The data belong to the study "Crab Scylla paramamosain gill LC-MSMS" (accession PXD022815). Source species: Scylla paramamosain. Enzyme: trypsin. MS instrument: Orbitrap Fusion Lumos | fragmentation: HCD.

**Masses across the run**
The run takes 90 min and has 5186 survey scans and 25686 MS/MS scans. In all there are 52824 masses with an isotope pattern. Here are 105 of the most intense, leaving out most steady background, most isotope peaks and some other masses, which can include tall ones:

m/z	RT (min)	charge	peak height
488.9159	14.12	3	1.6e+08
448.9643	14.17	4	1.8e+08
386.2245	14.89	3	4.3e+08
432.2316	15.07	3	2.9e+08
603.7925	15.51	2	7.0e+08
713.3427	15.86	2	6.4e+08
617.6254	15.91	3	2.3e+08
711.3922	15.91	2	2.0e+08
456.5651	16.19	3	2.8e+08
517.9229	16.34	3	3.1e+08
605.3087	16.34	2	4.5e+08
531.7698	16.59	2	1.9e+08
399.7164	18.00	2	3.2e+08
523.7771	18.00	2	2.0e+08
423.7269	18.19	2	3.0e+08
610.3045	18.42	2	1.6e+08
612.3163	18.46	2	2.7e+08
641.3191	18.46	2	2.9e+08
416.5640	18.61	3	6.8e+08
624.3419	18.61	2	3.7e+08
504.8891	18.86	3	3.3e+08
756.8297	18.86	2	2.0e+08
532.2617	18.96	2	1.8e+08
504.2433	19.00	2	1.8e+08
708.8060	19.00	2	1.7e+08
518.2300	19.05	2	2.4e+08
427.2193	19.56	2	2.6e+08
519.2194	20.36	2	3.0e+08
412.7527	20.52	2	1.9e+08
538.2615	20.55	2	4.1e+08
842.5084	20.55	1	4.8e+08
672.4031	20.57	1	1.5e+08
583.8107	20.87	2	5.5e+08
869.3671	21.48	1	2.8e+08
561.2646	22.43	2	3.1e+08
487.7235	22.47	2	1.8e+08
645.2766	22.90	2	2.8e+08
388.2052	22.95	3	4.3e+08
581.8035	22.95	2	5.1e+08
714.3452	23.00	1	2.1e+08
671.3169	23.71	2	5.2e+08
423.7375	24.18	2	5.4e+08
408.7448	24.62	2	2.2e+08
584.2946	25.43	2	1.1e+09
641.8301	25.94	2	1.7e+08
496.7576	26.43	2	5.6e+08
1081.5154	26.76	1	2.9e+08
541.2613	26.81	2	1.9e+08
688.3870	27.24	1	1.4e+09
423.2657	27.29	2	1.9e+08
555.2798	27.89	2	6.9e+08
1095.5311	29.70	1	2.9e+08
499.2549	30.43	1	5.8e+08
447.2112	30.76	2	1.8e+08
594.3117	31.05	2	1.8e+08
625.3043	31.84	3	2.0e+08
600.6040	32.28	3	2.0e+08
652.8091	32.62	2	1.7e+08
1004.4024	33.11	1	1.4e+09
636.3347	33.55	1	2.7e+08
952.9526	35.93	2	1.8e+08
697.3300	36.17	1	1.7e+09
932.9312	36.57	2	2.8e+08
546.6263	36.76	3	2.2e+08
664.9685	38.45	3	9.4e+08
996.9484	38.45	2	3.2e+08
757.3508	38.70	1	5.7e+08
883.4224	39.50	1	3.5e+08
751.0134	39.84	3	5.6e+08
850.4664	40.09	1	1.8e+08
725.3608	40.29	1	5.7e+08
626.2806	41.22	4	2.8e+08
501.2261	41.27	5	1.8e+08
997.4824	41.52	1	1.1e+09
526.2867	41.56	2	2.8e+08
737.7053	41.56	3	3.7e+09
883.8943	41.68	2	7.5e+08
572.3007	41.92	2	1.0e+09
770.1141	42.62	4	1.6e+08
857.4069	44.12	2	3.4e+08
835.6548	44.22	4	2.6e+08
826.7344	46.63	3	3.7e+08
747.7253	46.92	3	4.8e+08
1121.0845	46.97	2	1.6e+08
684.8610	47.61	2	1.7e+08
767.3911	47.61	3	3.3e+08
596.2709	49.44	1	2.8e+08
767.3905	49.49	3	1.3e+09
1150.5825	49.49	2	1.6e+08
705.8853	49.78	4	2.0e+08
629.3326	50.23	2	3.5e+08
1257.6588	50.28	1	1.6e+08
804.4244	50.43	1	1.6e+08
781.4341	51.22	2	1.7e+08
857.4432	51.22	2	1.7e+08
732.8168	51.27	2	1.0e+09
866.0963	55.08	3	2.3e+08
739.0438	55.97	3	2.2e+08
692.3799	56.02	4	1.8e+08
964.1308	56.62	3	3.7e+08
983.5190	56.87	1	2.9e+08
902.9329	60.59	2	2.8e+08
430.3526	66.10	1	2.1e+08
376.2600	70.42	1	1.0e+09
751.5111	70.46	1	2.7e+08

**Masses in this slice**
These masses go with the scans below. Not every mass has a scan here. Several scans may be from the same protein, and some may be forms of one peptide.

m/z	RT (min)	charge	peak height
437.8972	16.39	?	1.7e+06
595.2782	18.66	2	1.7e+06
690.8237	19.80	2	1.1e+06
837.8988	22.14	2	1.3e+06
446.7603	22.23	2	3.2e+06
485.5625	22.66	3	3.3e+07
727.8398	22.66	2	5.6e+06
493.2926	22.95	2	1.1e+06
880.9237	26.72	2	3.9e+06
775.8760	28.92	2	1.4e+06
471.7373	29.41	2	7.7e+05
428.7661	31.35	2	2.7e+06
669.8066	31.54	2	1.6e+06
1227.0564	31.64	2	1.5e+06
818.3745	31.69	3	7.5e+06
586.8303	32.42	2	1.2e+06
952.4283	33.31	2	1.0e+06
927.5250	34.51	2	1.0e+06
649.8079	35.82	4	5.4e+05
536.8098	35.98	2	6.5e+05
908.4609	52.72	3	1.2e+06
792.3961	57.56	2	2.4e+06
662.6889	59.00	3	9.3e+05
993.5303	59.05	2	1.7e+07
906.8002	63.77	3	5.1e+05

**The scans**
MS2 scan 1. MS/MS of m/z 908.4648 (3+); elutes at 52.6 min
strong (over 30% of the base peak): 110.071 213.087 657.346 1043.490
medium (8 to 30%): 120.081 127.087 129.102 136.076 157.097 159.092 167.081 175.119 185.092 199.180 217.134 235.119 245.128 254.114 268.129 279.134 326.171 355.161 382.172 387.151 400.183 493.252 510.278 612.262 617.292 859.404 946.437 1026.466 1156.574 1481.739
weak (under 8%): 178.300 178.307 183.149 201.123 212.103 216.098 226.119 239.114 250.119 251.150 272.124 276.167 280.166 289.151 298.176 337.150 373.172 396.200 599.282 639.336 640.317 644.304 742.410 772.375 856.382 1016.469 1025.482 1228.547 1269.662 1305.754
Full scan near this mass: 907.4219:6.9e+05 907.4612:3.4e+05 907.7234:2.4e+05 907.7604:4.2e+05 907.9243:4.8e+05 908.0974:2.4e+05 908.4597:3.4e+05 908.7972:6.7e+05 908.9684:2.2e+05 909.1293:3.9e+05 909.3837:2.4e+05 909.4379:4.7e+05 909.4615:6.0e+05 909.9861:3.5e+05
Suggested sequence: LLPSTSPFPSSQPDLIPSSDFPHTR
Confidence in the match: probable, 90%
Protein: Alcohol acetyltransferase (O3P69_013383, A0AAW0U008)
Assigned peaks: 110.071 is imm. H, 120.081 is imm. F, 157.097 is int. PS-CO, 167.081 is int. PS-H2O, 175.119 is y1, 185.092 is int. PS, 199.180 is a2, 213.087 is int. PD, 216.098 is int. SQ, 217.134 is int. PF-CO, 226.119 is int. QP, 235.119 is int. PH, 239.114 is int. HT, 245.128 is int. PF, 254.114 is int. PSS-H2O, 272.124 is int. PSS, 276.167 is y2, 280.166 is int. LPS-H2O, 298.176 is int. LPS, 326.171 is int. PDL, 373.172 is int. PSTS, 387.151 is int. PSSD, 396.200 is y3-NH3, 400.183 is int. PSSQ, 493.252 is y4-NH3, 510.278 is y4, 612.262 is int. PSSQPD, 617.292 is int. PSTSPF, 639.336 is y5-H2O, 640.317 is y5-NH3, 644.304 is int. PFPSSQ, 657.346 is y5, 772.375 is y6, 859.404 is y7, 946.437 is y8, 1025.482 is y9-H2O, 1026.466 is y9-NH3, 1043.490 is y9, 1156.574 is y10, 1269.662 is y11, 1481.739 is y13

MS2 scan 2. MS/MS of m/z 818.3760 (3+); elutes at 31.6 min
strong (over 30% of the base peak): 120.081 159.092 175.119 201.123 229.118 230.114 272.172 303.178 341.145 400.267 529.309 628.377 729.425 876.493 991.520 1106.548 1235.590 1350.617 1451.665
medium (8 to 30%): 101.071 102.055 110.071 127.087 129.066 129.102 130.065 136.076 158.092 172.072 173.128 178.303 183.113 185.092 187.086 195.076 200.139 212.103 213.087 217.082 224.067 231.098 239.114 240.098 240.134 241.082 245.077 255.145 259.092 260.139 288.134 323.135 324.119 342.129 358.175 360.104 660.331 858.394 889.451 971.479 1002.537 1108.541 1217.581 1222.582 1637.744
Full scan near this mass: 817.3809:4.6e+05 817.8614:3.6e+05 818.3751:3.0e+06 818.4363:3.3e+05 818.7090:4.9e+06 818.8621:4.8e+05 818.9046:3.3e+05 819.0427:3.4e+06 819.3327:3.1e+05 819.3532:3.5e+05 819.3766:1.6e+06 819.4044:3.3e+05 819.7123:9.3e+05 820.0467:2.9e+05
Suggested sequence: VEETQQTWTDEDDFTVEKPR
Confidence in the match: secure, 99%
Protein: protein-glutamine gamma-glutamyltransferase (O3P69_015979, A0AAW0T978)
Assigned peaks: 101.071 is imm. Q, 102.055 is imm. E, 120.081 is imm. F, 158.092 is y1-NH3, 159.092 is imm. W, 175.119 is y1, 201.123 is a2, 212.103 is int. TQ-H2O, 213.087 is int. ET-H2O, 217.082 is int. TD, 229.118 is b2, 230.114 is int. TQ, 231.098 is int. ET, 241.082 is int. EE-H2O, 245.077 is int. DE, 255.145 is y2-NH3, 259.092 is int. EE, 260.139 is int. TW-CO, 272.172 is y2, 288.134 is int. TW, 360.104 is int. DED, 400.267 is y3, 529.309 is y4, 628.377 is y5, 729.425 is y6, 876.493 is y7, 991.520 is y8, 1106.548 is y9, 1217.581 is y10-H2O, 1235.590 is y10, 1350.617 is y11, 1451.665 is y12, 1637.744 is y13

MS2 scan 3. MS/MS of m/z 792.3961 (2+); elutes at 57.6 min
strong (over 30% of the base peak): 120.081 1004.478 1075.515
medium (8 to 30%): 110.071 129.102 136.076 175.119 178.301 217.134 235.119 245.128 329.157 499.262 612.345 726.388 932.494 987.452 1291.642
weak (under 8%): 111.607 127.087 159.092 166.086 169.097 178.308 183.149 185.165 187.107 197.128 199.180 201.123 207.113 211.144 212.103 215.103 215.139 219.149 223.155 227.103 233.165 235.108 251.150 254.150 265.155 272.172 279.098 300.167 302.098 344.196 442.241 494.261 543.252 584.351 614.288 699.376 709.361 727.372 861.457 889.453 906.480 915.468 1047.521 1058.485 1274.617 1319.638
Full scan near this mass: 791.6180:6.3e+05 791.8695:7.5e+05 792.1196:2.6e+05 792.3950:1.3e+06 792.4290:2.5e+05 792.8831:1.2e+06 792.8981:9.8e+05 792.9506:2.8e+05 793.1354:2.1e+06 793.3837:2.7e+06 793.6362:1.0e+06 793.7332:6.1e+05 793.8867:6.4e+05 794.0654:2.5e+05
Suggested sequence: RGDIGLNYDAPFVF
Confidence in the match: secure, 99%
Protein: protein-glutamine gamma-glutamyltransferase (O3P69_015979, A0AAW0T978)
Assigned peaks: 120.081 is imm. F, 136.076 is imm. Y, 166.086 is y1, 169.097 is int. AP, 217.134 is int. PF-CO, 245.128 is int. PF, 265.155 is y2, 279.098 is int. YD, 329.157 is b3, 344.196 is int. PFV, 442.241 is b4, 499.262 is b5, 584.351 is a6, 612.345 is b6, 709.361 is b7-NH3, 726.388 is b7, 861.457 is a8, 889.453 is b8, 987.452 is b9-NH3, 1004.478 is b9, 1047.521 is a10, 1058.485 is b10-NH3, 1075.515 is b10, 1291.642 is a12, 1319.638 is b12

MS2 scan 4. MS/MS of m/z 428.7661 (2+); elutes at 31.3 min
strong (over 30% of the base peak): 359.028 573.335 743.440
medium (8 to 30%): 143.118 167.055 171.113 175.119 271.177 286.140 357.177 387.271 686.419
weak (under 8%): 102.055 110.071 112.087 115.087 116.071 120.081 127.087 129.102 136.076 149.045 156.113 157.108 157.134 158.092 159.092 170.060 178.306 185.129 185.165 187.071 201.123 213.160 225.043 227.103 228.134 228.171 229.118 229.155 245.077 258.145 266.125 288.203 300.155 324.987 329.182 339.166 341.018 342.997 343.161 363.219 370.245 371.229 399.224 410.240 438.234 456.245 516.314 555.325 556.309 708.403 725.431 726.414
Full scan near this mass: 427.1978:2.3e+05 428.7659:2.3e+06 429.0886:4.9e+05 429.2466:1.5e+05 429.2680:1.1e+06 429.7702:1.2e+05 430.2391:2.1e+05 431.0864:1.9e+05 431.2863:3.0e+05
Suggested sequence: IGLGEVIR
Confidence in the match: uncertain, 50%
Next best: IGIGEVIR, uncertain, 50%
Protein: peptidylprolyl isomerase (D2DSH8)
Assigned peaks under the best match: 102.055 is imm. E, 112.087 is imm. R-NH3, 143.118 is a2, 157.108 is y1-H2O, 158.092 is y1-NH3, 171.113 is b2, 175.119 is y1, 185.165 is int. VI-CO, 187.071 is int. GE, 201.123 is int. EV-CO, 213.160 is int. VI, 228.134 is int. GLG, 229.118 is int. EV, 271.177 is y2-NH3, 286.140 is int. GEV, 288.203 is y2, 300.155 is int. LGE, 357.177 is int. GLGE, 363.219 is y7-H2O^2, 370.245 is y3-NH3, 387.271 is y3, 399.224 is int. LGEV, 516.314 is y4, 555.325 is y5-H2O, 556.309 is y5-NH3, 573.335 is y5, 686.419 is y6, 725.431 is y7-H2O, 726.414 is y7-NH3, 743.440 is y7

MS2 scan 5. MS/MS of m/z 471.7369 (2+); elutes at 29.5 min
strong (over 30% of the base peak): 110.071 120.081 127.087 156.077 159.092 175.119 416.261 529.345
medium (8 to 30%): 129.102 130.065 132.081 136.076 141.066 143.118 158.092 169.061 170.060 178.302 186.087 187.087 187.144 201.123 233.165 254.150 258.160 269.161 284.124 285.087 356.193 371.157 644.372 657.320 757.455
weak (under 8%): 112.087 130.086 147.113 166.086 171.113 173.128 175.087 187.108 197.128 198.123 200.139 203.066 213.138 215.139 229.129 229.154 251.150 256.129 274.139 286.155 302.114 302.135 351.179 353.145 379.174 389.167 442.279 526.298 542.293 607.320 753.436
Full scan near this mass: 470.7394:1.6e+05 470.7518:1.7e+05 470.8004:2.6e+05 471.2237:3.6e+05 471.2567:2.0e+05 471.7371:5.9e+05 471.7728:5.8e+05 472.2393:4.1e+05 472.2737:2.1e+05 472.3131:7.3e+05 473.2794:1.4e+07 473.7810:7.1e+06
Suggested sequence: VWDSVSLH
Confidence in the match: secure, 98%
Protein: Echinoderm microtubule-associated protein-like 2 (O3P69_016056, A0AAW0T9S6)
Assigned peaks: 110.071 is imm. H, 156.077 is y1, 159.092 is imm. W, 251.150 is y2-H2O, 256.129 is int. SVS-H2O, 258.160 is a2, 269.161 is y2, 274.139 is int. SVS, 284.124 is int. DSV-H2O, 286.155 is b2, 302.135 is int. DSV, 356.193 is y3, 389.167 is int. DSVS, 542.293 is y5, 657.320 is y6

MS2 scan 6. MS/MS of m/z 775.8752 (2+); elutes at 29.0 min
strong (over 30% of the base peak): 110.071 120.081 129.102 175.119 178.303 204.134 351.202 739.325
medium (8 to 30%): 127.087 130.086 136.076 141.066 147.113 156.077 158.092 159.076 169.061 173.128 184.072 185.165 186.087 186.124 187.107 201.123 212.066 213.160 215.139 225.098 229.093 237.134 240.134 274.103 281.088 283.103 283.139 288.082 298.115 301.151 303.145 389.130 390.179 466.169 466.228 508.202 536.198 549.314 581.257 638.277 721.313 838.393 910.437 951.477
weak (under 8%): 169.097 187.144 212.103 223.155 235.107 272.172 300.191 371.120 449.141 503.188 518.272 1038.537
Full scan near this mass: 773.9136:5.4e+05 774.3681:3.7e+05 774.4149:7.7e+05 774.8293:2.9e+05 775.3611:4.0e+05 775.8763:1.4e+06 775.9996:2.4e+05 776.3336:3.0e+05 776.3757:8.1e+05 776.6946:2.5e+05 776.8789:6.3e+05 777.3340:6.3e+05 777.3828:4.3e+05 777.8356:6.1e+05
Suggested sequence: ANNNSVLVTGDDFGK
Confidence in the match: secure, 99%
Protein: Echinoderm microtubule-associated protein-like 2 (O3P69_016056, A0AAW0T9S6)
Assigned peaks: 120.081 is imm. F, 129.102 is y1-H2O, 130.086 is y1-NH3, 147.113 is y1, 158.092 is a2, 169.061 is b2-NH3, 186.087 is b2, 186.124 is y2-H2O, 187.107 is y2-NH3, 204.134 is y2, 274.103 is int. TGD, 283.103 is b3-NH3, 283.139 is int. NSV-H2O, 288.082 is int. GDD, 300.191 is int. SVL, 301.151 is int. NSV, 351.202 is y3, 389.130 is int. TGDD, 466.228 is y4, 581.257 is y5, 638.277 is y6, 721.313 is y7-H2O, 739.325 is y7, 838.393 is y8, 951.477 is y9

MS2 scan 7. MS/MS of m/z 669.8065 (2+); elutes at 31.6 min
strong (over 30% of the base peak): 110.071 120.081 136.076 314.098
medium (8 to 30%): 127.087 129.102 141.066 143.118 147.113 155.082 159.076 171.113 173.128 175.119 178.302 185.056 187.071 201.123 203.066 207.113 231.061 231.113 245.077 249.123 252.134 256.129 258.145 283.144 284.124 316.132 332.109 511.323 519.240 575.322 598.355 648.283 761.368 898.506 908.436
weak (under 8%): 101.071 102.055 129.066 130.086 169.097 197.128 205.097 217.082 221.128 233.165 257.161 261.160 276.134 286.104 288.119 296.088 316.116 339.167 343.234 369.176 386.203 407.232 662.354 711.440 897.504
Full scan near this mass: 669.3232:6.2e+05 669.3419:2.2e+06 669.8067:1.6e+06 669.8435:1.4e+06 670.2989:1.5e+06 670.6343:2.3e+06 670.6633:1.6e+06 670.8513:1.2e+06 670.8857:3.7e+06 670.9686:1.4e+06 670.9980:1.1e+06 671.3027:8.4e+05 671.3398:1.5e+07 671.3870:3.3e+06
Suggested sequence: DDTVFLEDEQK
Confidence in the match: secure, 99%
Protein: protein-glutamine gamma-glutamyltransferase (O3P69_015979, A0AAW0T978)
Assigned peaks: 101.071 is imm. Q, 102.055 is imm. E, 120.081 is imm. F, 129.102 is y1-H2O, 130.086 is y1-NH3, 147.113 is y1, 203.066 is a2, 231.061 is b2, 257.161 is y2-H2O, 258.145 is y2-NH3, 314.098 is b3-H2O, 316.132 is y5-NH3^2, 332.109 is b3, 386.203 is y3-H2O, 519.240 is y4, 648.283 is y5, 761.368 is y6, 908.436 is y7
Probably mixed in: GAFTGEISPAM[Oxidation]IK (2+), giving 129.066 is b2, 276.134 is b3, 407.232 is y3, 575.322 is y5, 662.354 is y6

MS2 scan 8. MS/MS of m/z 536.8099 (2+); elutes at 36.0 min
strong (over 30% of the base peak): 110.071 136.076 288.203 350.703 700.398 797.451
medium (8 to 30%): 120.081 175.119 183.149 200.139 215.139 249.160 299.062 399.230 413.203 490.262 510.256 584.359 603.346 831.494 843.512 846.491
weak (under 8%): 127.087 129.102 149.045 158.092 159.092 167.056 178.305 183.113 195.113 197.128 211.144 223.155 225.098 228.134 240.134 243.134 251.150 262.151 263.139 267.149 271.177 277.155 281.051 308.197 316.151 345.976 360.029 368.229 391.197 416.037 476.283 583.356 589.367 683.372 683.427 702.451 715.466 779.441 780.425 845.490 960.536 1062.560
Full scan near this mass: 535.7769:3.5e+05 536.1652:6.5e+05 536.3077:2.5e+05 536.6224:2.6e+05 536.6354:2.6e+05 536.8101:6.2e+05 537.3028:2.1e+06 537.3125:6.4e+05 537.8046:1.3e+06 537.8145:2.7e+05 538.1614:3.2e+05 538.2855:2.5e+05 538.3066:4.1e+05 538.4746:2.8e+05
Suggested sequence: NLYVPTPLR
Confidence in the match: probable, 95%
Protein: Echinoderm microtubule-associated protein-like 2 (O3P69_016056, A0AAW0T9S6)
Assigned peaks: 136.076 is imm. Y, 158.092 is y1-NH3, 175.119 is y1, 200.139 is a2, 228.134 is b2, 271.177 is y2-NH3, 288.203 is y2, 368.229 is y3-NH3, 391.197 is b3, 490.262 is b4, 583.356 is y5, 845.490 is y7

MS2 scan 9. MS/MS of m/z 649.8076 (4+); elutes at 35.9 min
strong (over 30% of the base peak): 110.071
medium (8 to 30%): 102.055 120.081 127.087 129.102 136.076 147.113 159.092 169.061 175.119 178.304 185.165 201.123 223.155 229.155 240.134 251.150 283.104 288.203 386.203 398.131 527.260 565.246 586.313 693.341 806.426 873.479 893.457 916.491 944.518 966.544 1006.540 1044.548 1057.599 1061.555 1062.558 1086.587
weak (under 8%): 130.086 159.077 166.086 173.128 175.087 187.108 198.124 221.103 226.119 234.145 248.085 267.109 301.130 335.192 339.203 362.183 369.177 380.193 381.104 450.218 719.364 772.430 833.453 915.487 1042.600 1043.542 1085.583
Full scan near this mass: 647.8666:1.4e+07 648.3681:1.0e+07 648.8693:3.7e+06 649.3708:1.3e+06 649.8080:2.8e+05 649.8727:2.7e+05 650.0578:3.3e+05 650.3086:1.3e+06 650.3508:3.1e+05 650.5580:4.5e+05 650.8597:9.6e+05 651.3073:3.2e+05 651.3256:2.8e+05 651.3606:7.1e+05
Suggested sequence: EGNDLYHEM[Oxidation]IESGVISLKDDTSK
Confidence in the match: probable, 90%
Protein: ATP synthase subunit beta (O3P69_008867, A0AAW0TPS3)
Assigned peaks: 102.055 is a1, 110.071 is imm. H, 129.102 is y1-H2O, 130.086 is y1-NH3, 136.076 is imm. Y, 147.113 is y1, 159.077 is a2, 169.061 is b2-H2O, 234.145 is y2, 283.104 is b3-H2O, 335.192 is y3, 398.131 is b4-H2O, 450.218 is y4, 565.246 is y5, 693.341 is y6, 806.426 is y7, 893.457 is y8, 1006.540 is y9

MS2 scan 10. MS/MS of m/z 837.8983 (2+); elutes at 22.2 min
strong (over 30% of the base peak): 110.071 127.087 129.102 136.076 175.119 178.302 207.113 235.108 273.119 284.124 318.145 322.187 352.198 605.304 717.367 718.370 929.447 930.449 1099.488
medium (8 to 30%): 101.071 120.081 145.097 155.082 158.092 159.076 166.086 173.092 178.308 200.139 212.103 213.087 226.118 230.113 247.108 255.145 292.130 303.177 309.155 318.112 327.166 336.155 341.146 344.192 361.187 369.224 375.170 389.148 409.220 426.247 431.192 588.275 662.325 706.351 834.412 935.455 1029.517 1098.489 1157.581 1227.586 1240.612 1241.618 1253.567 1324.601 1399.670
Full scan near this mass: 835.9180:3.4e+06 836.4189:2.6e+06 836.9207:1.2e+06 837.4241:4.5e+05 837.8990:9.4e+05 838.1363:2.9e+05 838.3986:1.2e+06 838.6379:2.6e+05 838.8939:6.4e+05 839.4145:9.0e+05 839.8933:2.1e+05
Suggested sequence: TGNVM[Oxidation]QVPDQYGPPR
Confidence in the match: secure, 99%
Protein: Echinoderm microtubule-associated protein-like 2 (O3P69_016056, A0AAW0T9S6)
Assigned peaks: 101.071 is imm. Q, 136.076 is imm. Y, 158.092 is y1-NH3, 159.076 is b2, 175.119 is y1, 255.145 is y2-NH3, 273.119 is b3, 318.145 is int. YGP, 341.146 is int. PDQ, 352.198 is y3-NH3, 369.224 is y3, 375.170 is int. VM[Oxidation]Q, 409.220 is y4-NH3, 426.247 is y4, 717.367 is y6, 929.447 is y8, 930.449 is y8 iso1

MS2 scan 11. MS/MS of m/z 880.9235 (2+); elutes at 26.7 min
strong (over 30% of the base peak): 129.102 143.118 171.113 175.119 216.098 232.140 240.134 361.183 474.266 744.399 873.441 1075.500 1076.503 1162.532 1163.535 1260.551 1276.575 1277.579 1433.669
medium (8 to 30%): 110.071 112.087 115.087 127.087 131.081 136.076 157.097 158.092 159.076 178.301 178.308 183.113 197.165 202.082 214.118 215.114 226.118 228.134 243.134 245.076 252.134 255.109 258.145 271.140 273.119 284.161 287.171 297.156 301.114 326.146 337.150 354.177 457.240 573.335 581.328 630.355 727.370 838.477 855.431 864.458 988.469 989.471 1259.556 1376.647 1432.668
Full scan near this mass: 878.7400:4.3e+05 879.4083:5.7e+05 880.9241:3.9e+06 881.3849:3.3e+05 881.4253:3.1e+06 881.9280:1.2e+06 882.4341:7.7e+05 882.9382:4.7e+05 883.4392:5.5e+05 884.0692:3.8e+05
Suggested sequence: GISAGVNSSDENGVLEGR
Confidence in the match: secure, 99%
Protein: protein-glutamine gamma-glutamyltransferase (O3P69_015979, A0AAW0T978)
Assigned peaks: 112.087 is imm. R-NH3, 129.102 is int. GV-CO, 131.081 is int. SA-CO, 143.118 is a2, 157.097 is int. GV, 158.092 is y1-NH3, 159.076 is int. SA, 171.113 is b2, 175.119 is y1, 202.082 is int. NS, 214.118 is int. VN, 215.114 is y2-NH3, 216.098 is int. SAG, 228.134 is int. AGV, 232.140 is y2, 240.134 is b3-H2O, 243.134 is int. LE, 245.076 is int. DE, 258.145 is b3, 271.140 is int. GVN, 301.114 is int. ENG, 361.183 is y3, 457.240 is y4-NH3, 474.266 is y4, 573.335 is y5, 630.355 is y6, 727.370 is y7-NH3, 744.399 is y7, 855.431 is y8-H2O, 873.441 is y8, 988.469 is y9, 989.471 is y9 iso1, 1075.500 is y10, 1076.503 is y10 iso1, 1162.532 is y11, 1259.556 is y12-NH3, 1260.551 is y12-NH3 iso1, 1276.575 is y12, 1432.668 is y14

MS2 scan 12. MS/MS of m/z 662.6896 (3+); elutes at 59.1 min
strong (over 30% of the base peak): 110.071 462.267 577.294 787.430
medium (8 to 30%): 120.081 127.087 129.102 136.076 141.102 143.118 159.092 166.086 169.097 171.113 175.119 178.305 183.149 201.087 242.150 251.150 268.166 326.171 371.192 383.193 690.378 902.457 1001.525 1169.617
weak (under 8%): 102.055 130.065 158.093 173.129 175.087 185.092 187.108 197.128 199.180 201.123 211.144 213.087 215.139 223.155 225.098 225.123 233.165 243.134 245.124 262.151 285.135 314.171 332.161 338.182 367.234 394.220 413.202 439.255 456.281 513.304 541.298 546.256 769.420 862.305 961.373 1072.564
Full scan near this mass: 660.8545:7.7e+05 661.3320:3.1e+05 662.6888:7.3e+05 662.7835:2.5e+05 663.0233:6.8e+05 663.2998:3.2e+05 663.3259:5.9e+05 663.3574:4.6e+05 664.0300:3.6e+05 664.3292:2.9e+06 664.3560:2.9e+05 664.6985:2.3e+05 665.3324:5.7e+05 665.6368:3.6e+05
Suggested sequence: GIAELGIYPAVDPLDSISR
Confidence in the match: secure, 99%
Protein: ATP synthase subunit beta (O3P69_008867, A0AAW0TPS3)
Assigned peaks: 102.055 is imm. E, 136.076 is imm. Y, 141.102 is int. PA-CO, 143.118 is a2, 158.093 is y1-NH3, 169.097 is int. PA, 171.113 is b2, 173.129 is int. SI-CO, 175.119 is y1, 183.149 is int. PL-CO, 185.092 is int. DP-CO, 201.087 is int. AE, 201.123 is int. SI, 211.144 is int. PL, 213.087 is int. DP, 215.139 is int. EL-CO, 225.123 is int. EL-H2O, 242.150 is b3, 243.134 is int. EL, 245.124 is y2-NH3, 262.151 is y2, 268.166 is int. PAV, 314.171 is int. IAE, 326.171 is int. DPL, 332.161 is int. YPA, 371.192 is b4, 383.193 is int. PAVD, 394.220 is y7^2, 413.202 is int. PLDS, 462.267 is y4, 513.304 is a6, 541.298 is b6, 577.294 is y5, 690.378 is y6, 769.420 is y7-H2O, 787.430 is y7, 902.457 is y8, 1001.525 is y9, 1072.564 is y10, 1169.617 is y11

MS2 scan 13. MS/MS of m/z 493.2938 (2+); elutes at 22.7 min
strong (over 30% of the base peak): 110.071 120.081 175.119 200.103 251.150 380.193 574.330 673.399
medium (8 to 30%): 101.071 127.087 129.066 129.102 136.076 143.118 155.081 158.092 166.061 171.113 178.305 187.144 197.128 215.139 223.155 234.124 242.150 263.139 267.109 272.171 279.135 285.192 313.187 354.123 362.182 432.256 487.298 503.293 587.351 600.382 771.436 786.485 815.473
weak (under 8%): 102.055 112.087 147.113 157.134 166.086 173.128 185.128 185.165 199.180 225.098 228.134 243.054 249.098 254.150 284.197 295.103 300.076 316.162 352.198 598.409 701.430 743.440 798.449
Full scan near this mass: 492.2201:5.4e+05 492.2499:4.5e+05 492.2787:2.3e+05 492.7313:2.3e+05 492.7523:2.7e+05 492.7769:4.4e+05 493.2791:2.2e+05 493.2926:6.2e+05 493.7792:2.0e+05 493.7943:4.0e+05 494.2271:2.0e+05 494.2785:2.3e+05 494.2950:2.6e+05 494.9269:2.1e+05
Suggested sequence: GAALVAAVASR
Confidence in the match: secure, 99%
Protein: Phosphotransferase (O3P69_000998, A0AAW0USS4)
Assigned peaks: 101.071 is a2, 112.087 is imm. R-NH3, 129.066 is b2, 158.092 is y1-NH3, 175.119 is y1, 200.103 is b3, 242.150 is int. VAA, 284.197 is int. ALV, 285.192 is a4, 313.187 is b4, 316.162 is y3-NH3, 432.256 is y4, 503.293 is y5, 574.330 is y6, 673.399 is y7, 786.485 is y8

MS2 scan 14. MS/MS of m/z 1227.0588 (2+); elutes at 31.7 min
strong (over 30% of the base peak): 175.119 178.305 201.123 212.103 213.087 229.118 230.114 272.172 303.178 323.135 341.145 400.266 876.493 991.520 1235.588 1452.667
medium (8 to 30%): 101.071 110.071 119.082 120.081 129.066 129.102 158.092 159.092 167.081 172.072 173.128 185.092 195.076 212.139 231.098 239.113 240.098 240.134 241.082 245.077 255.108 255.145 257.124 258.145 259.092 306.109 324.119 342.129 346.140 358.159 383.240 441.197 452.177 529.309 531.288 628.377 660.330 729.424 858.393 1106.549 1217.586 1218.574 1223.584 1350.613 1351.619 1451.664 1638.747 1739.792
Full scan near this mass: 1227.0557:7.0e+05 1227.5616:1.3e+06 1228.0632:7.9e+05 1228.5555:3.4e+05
Same neutral mass as scan 2, at another charge and at about the same time. Recurring here: scan 2's y5, y6, y7, y8, y9, y10, y11 and y12.
Suggested sequence: VEETQQTWTDEDDFTVEKPR
Confidence in the match: secure, 99%
Protein: protein-glutamine gamma-glutamyltransferase (O3P69_015979, A0AAW0T978)
Assigned peaks: 101.071 is imm. Q, 120.081 is imm. F, 158.092 is y1-NH3, 159.092 is imm. W, 175.119 is y1, 201.123 is a2, 212.103 is int. TQ-H2O, 213.087 is int. ET-H2O, 229.118 is b2, 230.114 is int. TQ, 231.098 is int. ET, 240.134 is int. EK-H2O, 241.082 is int. EE-H2O, 245.077 is int. DE, 255.145 is y2-NH3, 257.124 is int. QQ, 258.145 is int. EK, 259.092 is int. EE, 272.172 is y2, 358.159 is b3, 383.240 is y3-NH3, 400.266 is y3, 441.197 is b4-H2O, 529.309 is y4, 628.377 is y5, 729.424 is y6, 876.493 is y7, 991.520 is y8, 1106.549 is y9, 1217.586 is y10-H2O, 1235.588 is y10, 1350.613 is y11, 1351.619 is y11 iso1, 1451.664 is y12, 1452.667 is y12 iso1

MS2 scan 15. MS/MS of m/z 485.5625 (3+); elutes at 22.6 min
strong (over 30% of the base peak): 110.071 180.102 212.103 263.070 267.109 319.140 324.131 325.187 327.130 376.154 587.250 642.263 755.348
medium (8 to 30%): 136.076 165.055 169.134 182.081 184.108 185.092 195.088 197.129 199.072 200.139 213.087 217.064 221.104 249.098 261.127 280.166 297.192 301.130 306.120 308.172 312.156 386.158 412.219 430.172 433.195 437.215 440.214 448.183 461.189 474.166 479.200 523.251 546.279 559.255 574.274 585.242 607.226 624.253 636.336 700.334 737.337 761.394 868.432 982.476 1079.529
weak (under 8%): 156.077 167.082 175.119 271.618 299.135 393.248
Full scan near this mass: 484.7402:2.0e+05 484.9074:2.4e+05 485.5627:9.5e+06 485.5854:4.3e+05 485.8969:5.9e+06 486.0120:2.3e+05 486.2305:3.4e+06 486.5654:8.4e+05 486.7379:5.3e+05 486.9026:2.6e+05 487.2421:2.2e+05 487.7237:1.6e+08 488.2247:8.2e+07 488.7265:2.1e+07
Suggested sequence: IM[Oxidation]DPNIIGHEHY
Confidence in the match: secure, 99%
Protein: ATP synthase subunit beta (O3P69_008867, A0AAW0TPS3)
Assigned peaks: 110.071 is imm. H, 136.076 is imm. Y, 182.081 is y1, 184.108 is int. PN-CO, 185.092 is int. DP-CO, 195.088 is int. GH, 197.129 is b2-CH4SO, 212.103 is int. PN, 213.087 is int. DP, 249.098 is int. HE-H2O, 261.127 is b2, 263.070 is int. M[Oxidation]D, 267.109 is int. HE, 301.130 is y2-H2O, 306.120 is int. GHE-H2O, 308.172 is int. IGH, 312.156 is b3-CH4SO, 319.140 is y2, 324.131 is int. GHE, 325.187 is int. PNI, 327.130 is int. DPN, 376.154 is b3, 430.172 is y3-H2O, 437.215 is int. IGHE, 440.214 is int. DPNI, 448.183 is y3, 461.189 is int. GHEH, 474.166 is int. M[Oxidation]DPN, 523.251 is b5-CH4SO, 559.255 is a5, 585.242 is y4, 587.250 is b5, 624.253 is y5-H2O, 636.336 is b6-CH4SO, 642.263 is y5, 700.334 is b6, 737.337 is y6-H2O, 755.348 is y6, 868.432 is y7, 982.476 is y8, 1079.529 is y9

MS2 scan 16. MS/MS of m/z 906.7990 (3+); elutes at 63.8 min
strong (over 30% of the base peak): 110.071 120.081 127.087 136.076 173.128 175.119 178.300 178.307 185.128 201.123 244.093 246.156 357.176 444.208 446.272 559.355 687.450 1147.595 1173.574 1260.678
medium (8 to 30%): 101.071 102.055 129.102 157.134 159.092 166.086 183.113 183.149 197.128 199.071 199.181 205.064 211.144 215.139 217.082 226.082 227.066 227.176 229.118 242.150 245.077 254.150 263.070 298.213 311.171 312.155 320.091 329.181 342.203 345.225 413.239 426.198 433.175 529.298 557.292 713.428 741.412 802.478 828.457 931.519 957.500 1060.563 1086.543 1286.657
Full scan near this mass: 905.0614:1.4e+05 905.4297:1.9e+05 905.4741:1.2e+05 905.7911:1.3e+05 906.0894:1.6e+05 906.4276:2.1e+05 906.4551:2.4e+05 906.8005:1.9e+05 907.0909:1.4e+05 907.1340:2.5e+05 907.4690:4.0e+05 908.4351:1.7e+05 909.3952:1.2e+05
Suggested sequence: no reliable match

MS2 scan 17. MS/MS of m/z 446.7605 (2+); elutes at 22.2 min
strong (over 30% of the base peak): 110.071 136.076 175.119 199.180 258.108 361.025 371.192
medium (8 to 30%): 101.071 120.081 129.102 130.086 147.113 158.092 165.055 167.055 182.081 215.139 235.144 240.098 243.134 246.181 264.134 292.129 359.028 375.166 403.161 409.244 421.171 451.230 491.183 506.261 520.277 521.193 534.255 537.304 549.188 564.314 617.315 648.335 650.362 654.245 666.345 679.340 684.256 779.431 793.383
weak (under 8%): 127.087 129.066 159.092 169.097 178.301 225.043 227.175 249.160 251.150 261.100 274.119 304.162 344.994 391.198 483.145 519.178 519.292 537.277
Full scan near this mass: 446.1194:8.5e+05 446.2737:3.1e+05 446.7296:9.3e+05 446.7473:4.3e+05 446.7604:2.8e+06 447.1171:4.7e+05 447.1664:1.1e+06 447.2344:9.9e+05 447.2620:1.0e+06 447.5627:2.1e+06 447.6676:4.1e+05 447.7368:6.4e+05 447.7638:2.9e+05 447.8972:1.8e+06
Suggested sequence: ILEQYVK
Confidence in the match: secure, 99%
Protein: protein-glutamine gamma-glutamyltransferase (O3P69_015979, A0AAW0T978)
Assigned peaks: 101.071 is imm. Q, 129.102 is y1-H2O, 130.086 is y1-NH3, 136.076 is imm. Y, 147.113 is y1, 199.180 is a2, 227.175 is b2, 246.181 is y2, 371.192 is int. LEQ, 391.198 is int. QYV, 403.161 is int. EQY-H2O, 409.244 is y3, 421.171 is int. EQY, 519.292 is y4-H2O, 520.277 is y4-NH3, 534.255 is int. LEQY, 537.304 is y4, 648.335 is y5-H2O, 666.345 is y5, 779.431 is y6

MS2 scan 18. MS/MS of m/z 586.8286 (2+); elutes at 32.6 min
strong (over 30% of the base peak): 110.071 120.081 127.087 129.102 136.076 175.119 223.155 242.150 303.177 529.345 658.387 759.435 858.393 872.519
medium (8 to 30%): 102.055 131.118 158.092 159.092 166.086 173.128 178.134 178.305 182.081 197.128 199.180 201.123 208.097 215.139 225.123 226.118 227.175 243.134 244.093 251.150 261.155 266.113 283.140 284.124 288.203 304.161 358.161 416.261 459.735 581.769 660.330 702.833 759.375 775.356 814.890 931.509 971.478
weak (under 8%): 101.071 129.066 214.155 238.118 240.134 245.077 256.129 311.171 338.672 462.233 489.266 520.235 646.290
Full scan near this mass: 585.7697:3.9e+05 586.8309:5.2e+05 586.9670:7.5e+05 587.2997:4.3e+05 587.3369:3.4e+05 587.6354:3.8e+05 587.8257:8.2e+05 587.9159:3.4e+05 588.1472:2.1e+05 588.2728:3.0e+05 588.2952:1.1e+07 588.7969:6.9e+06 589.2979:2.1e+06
Suggested sequence: LQSIIEDINK
Confidence in the match: probable, 90%
Protein: Alcohol acetyltransferase (O3P69_013383, A0AAW0U008)
Assigned peaks: 101.071 is imm. Q, 102.055 is imm. E, 129.102 is y1-H2O, 214.155 is a2, 225.123 is b2-NH3, 242.150 is b2, 261.155 is y2, 311.171 is b3-H2O, 489.266 is y4, 931.509 is y8

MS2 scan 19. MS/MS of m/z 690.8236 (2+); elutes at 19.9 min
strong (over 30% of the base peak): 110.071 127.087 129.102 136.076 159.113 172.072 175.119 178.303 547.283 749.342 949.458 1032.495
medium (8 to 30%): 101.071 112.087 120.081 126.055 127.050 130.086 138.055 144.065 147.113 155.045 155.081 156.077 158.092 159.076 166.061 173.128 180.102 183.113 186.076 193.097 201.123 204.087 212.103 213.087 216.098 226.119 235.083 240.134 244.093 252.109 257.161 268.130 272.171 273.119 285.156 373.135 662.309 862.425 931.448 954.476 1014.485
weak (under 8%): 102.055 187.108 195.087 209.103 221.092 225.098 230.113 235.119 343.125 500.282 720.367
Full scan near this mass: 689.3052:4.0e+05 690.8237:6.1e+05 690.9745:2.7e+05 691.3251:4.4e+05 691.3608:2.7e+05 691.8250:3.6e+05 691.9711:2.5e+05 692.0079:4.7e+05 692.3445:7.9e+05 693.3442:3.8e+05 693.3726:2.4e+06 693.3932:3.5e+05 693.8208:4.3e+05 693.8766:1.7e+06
Suggested sequence: GNIM[Oxidation]SISDGTVDR
Confidence in the match: secure, 99%
Protein: CREG-like beta-barrel domain-containing protein (O3P69_000307, A0AAW0UWT1)
Assigned peaks: 112.087 is imm. R-NH3, 155.045 is b2-NH3, 158.092 is y1-NH3, 172.072 is b2, 175.119 is y1, 257.161 is a3, 268.130 is b3-NH3, 273.119 is y2-NH3, 285.156 is b3, 547.283 is y5, 662.309 is y6, 749.342 is y7, 862.425 is y8, 931.448 is y9-H2O, 949.458 is y9, 1032.495 is y10-CH4SO

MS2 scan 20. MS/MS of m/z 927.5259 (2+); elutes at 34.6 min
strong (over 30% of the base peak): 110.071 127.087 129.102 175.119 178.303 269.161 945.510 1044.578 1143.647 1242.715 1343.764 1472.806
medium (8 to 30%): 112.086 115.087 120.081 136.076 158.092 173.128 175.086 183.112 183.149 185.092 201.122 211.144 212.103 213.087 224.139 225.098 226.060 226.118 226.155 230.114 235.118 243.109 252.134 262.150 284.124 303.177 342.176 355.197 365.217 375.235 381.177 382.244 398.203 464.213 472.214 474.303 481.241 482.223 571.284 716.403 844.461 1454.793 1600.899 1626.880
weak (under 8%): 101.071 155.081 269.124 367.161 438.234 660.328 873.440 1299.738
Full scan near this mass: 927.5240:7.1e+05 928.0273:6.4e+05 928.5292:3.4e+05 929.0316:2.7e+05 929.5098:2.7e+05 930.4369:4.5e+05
Suggested sequence: IPK[Carbamyl]ETVVVTQNQVISR
Confidence in the match: probable, 85%
Protein: Cytochrome P450 302a1, mitochondrial (O3P69_015840, A0AAW0T8F6)
Assigned peaks: 101.071 is imm. Q, 112.086 is imm. R-NH3, 158.092 is y1-NH3, 173.128 is int. TV-CO, 175.119 is y1, 183.112 is int. TV-H2O, 183.149 is a2, 201.122 is int. TV, 211.144 is b2, 212.103 is int. TQ-H2O, 230.114 is int. TQ, 243.109 is int. QN, 262.150 is y2, 269.161 is int. PK[Carbamyl], 342.176 is int. NQV, 365.217 is b3-NH3, 375.235 is y3, 382.244 is b3, 398.203 is int. PK[Carbamyl]E, 472.214 is int. TQNQ, 474.303 is y4, 716.403 is y6, 844.461 is y7, 945.510 is y8, 1044.578 is y9, 1143.647 is y10, 1242.715 is y11, 1343.764 is y12, 1454.793 is y13-H2O, 1472.806 is y13, 1626.880 is y14-NH3

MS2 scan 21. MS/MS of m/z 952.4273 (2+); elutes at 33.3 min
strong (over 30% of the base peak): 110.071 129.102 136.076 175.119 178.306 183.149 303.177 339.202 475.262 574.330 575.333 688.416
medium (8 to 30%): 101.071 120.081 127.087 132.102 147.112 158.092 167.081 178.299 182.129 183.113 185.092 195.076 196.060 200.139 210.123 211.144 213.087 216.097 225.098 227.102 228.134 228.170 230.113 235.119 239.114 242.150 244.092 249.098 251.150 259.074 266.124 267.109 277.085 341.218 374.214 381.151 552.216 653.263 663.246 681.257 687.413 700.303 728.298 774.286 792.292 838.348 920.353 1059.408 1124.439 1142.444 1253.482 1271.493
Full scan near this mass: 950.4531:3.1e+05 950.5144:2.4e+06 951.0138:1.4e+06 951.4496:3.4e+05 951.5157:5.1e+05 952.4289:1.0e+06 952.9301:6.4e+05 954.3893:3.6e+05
Suggested sequence: EM[Oxidation]YSQHQDGNEPIQVL
Confidence in the match: uncertain, 55%
Protein: Echinoderm microtubule-associated protein-like 2 (O3P69_016056, A0AAW0T9S6), if the peptide is right
Assigned peaks: 101.071 is imm. Q, 110.071 is imm. H, 132.102 is y1, 136.076 is imm. Y, 213.087 is b2-CH4SO, 259.074 is b2-H2O, 277.085 is b2, 341.218 is y3-H2O, 728.298 is b6-CH4SO, 774.286 is b6-H2O, 792.292 is b6, 920.353 is b7, 1142.444 is b10-CH4SO, 1271.493 is b11-CH4SO

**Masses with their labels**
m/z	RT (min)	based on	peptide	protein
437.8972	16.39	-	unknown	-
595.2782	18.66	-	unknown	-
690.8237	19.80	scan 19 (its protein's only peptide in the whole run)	GNIM[Oxidation]SISDGTVDR	CREG-like beta-barrel domain-containing protein (A0AAW0UWT1) (rests on one peptide)
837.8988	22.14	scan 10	TGNVM[Oxidation]QVPDQYGPPR	Echinoderm microtubule-associated protein-like 2 (A0AAW0T9S6)
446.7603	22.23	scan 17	ILEQYVK	protein-glutamine gamma-glutamyltransferase (A0AAW0T978)
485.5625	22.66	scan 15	IM[Oxidation]DPNIIGHEHY	ATP synthase subunit beta (A0AAW0TPS3)
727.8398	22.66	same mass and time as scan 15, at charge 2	IM[Oxidation]DPNIIGHEHY	ATP synthase subunit beta (A0AAW0TPS3)
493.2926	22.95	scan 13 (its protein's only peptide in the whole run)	GAALVAAVASR	Phosphotransferase (A0AAW0USS4) (rests on one peptide)
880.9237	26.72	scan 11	GISAGVNSSDENGVLEGR	protein-glutamine gamma-glutamyltransferase (A0AAW0T978)
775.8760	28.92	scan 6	ANNNSVLVTGDDFGK	Echinoderm microtubule-associated protein-like 2 (A0AAW0T9S6)
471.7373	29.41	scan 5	VWDSVSLH	Echinoderm microtubule-associated protein-like 2 (A0AAW0T9S6)
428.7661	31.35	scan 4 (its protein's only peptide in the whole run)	IGLGEVIR (I or L uncertain)	peptidylprolyl isomerase (D2DSH8) (rests on one peptide)
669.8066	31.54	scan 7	DDTVFLEDEQK	protein-glutamine gamma-glutamyltransferase (A0AAW0T978)
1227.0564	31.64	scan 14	VEETQQTWTDEDDFTVEKPR	protein-glutamine gamma-glutamyltransferase (A0AAW0T978)
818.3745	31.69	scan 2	VEETQQTWTDEDDFTVEKPR	protein-glutamine gamma-glutamyltransferase (A0AAW0T978)
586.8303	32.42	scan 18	LQSIIEDINK	Alcohol acetyltransferase (A0AAW0U008)
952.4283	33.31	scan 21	EM[Oxidation]YSQHQDGNEPIQVL (uncertain)	Echinoderm microtubule-associated protein-like 2 (A0AAW0T9S6), if the peptide is right
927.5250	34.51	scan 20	IPK[Carbamyl]ETVVVTQNQVISR	Cytochrome P450 302a1, mitochondrial (A0AAW0T8F6)
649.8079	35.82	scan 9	EGNDLYHEM[Oxidation]IESGVISLKDDTSK	ATP synthase subunit beta (A0AAW0TPS3)
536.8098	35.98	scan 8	NLYVPTPLR	Echinoderm microtubule-associated protein-like 2 (A0AAW0T9S6)
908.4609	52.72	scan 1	LLPSTSPFPSSQPDLIPSSDFPHTR	Alcohol acetyltransferase (A0AAW0U008)
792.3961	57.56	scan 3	RGDIGLNYDAPFVF	protein-glutamine gamma-glutamyltransferase (A0AAW0T978)
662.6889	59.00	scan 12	GIAELGIYPAVDPLDSISR	ATP synthase subunit beta (A0AAW0TPS3)
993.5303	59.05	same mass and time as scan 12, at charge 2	GIAELGIYPAVDPLDSISR	ATP synthase subunit beta (A0AAW0TPS3)
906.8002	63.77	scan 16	unknown	-

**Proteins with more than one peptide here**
- Scans 1 and 18: 2 peptides of Alcohol acetyltransferase (O3P69_013383, A0AAW0U008). These scans cover residues 117-141 and 210-219 of its 462 residues.
- Scans 2, 3, 7, 11, 14 and 17: 5 peptides of protein-glutamine gamma-glutamyltransferase (O3P69_015979, A0AAW0T978). These scans cover residues 197-207, 268-285, 305-311, 431-444 and 633-652 of its 751 residues.
- Scans 5, 6, 8 and 10: 4 peptides of Echinoderm microtubule-associated protein-like 2 (O3P69_016056, A0AAW0T9S6). These scans cover residues 314-322, 422-429, 611-625 and 866-880 of its 943 residues. Scan 21 may belong here too.
- Scans 9, 12 and 15: 3 peptides of ATP synthase subunit beta (O3P69_008867, A0AAW0TPS3). These scans cover residues 239-261 and 385-415 of its 525 residues.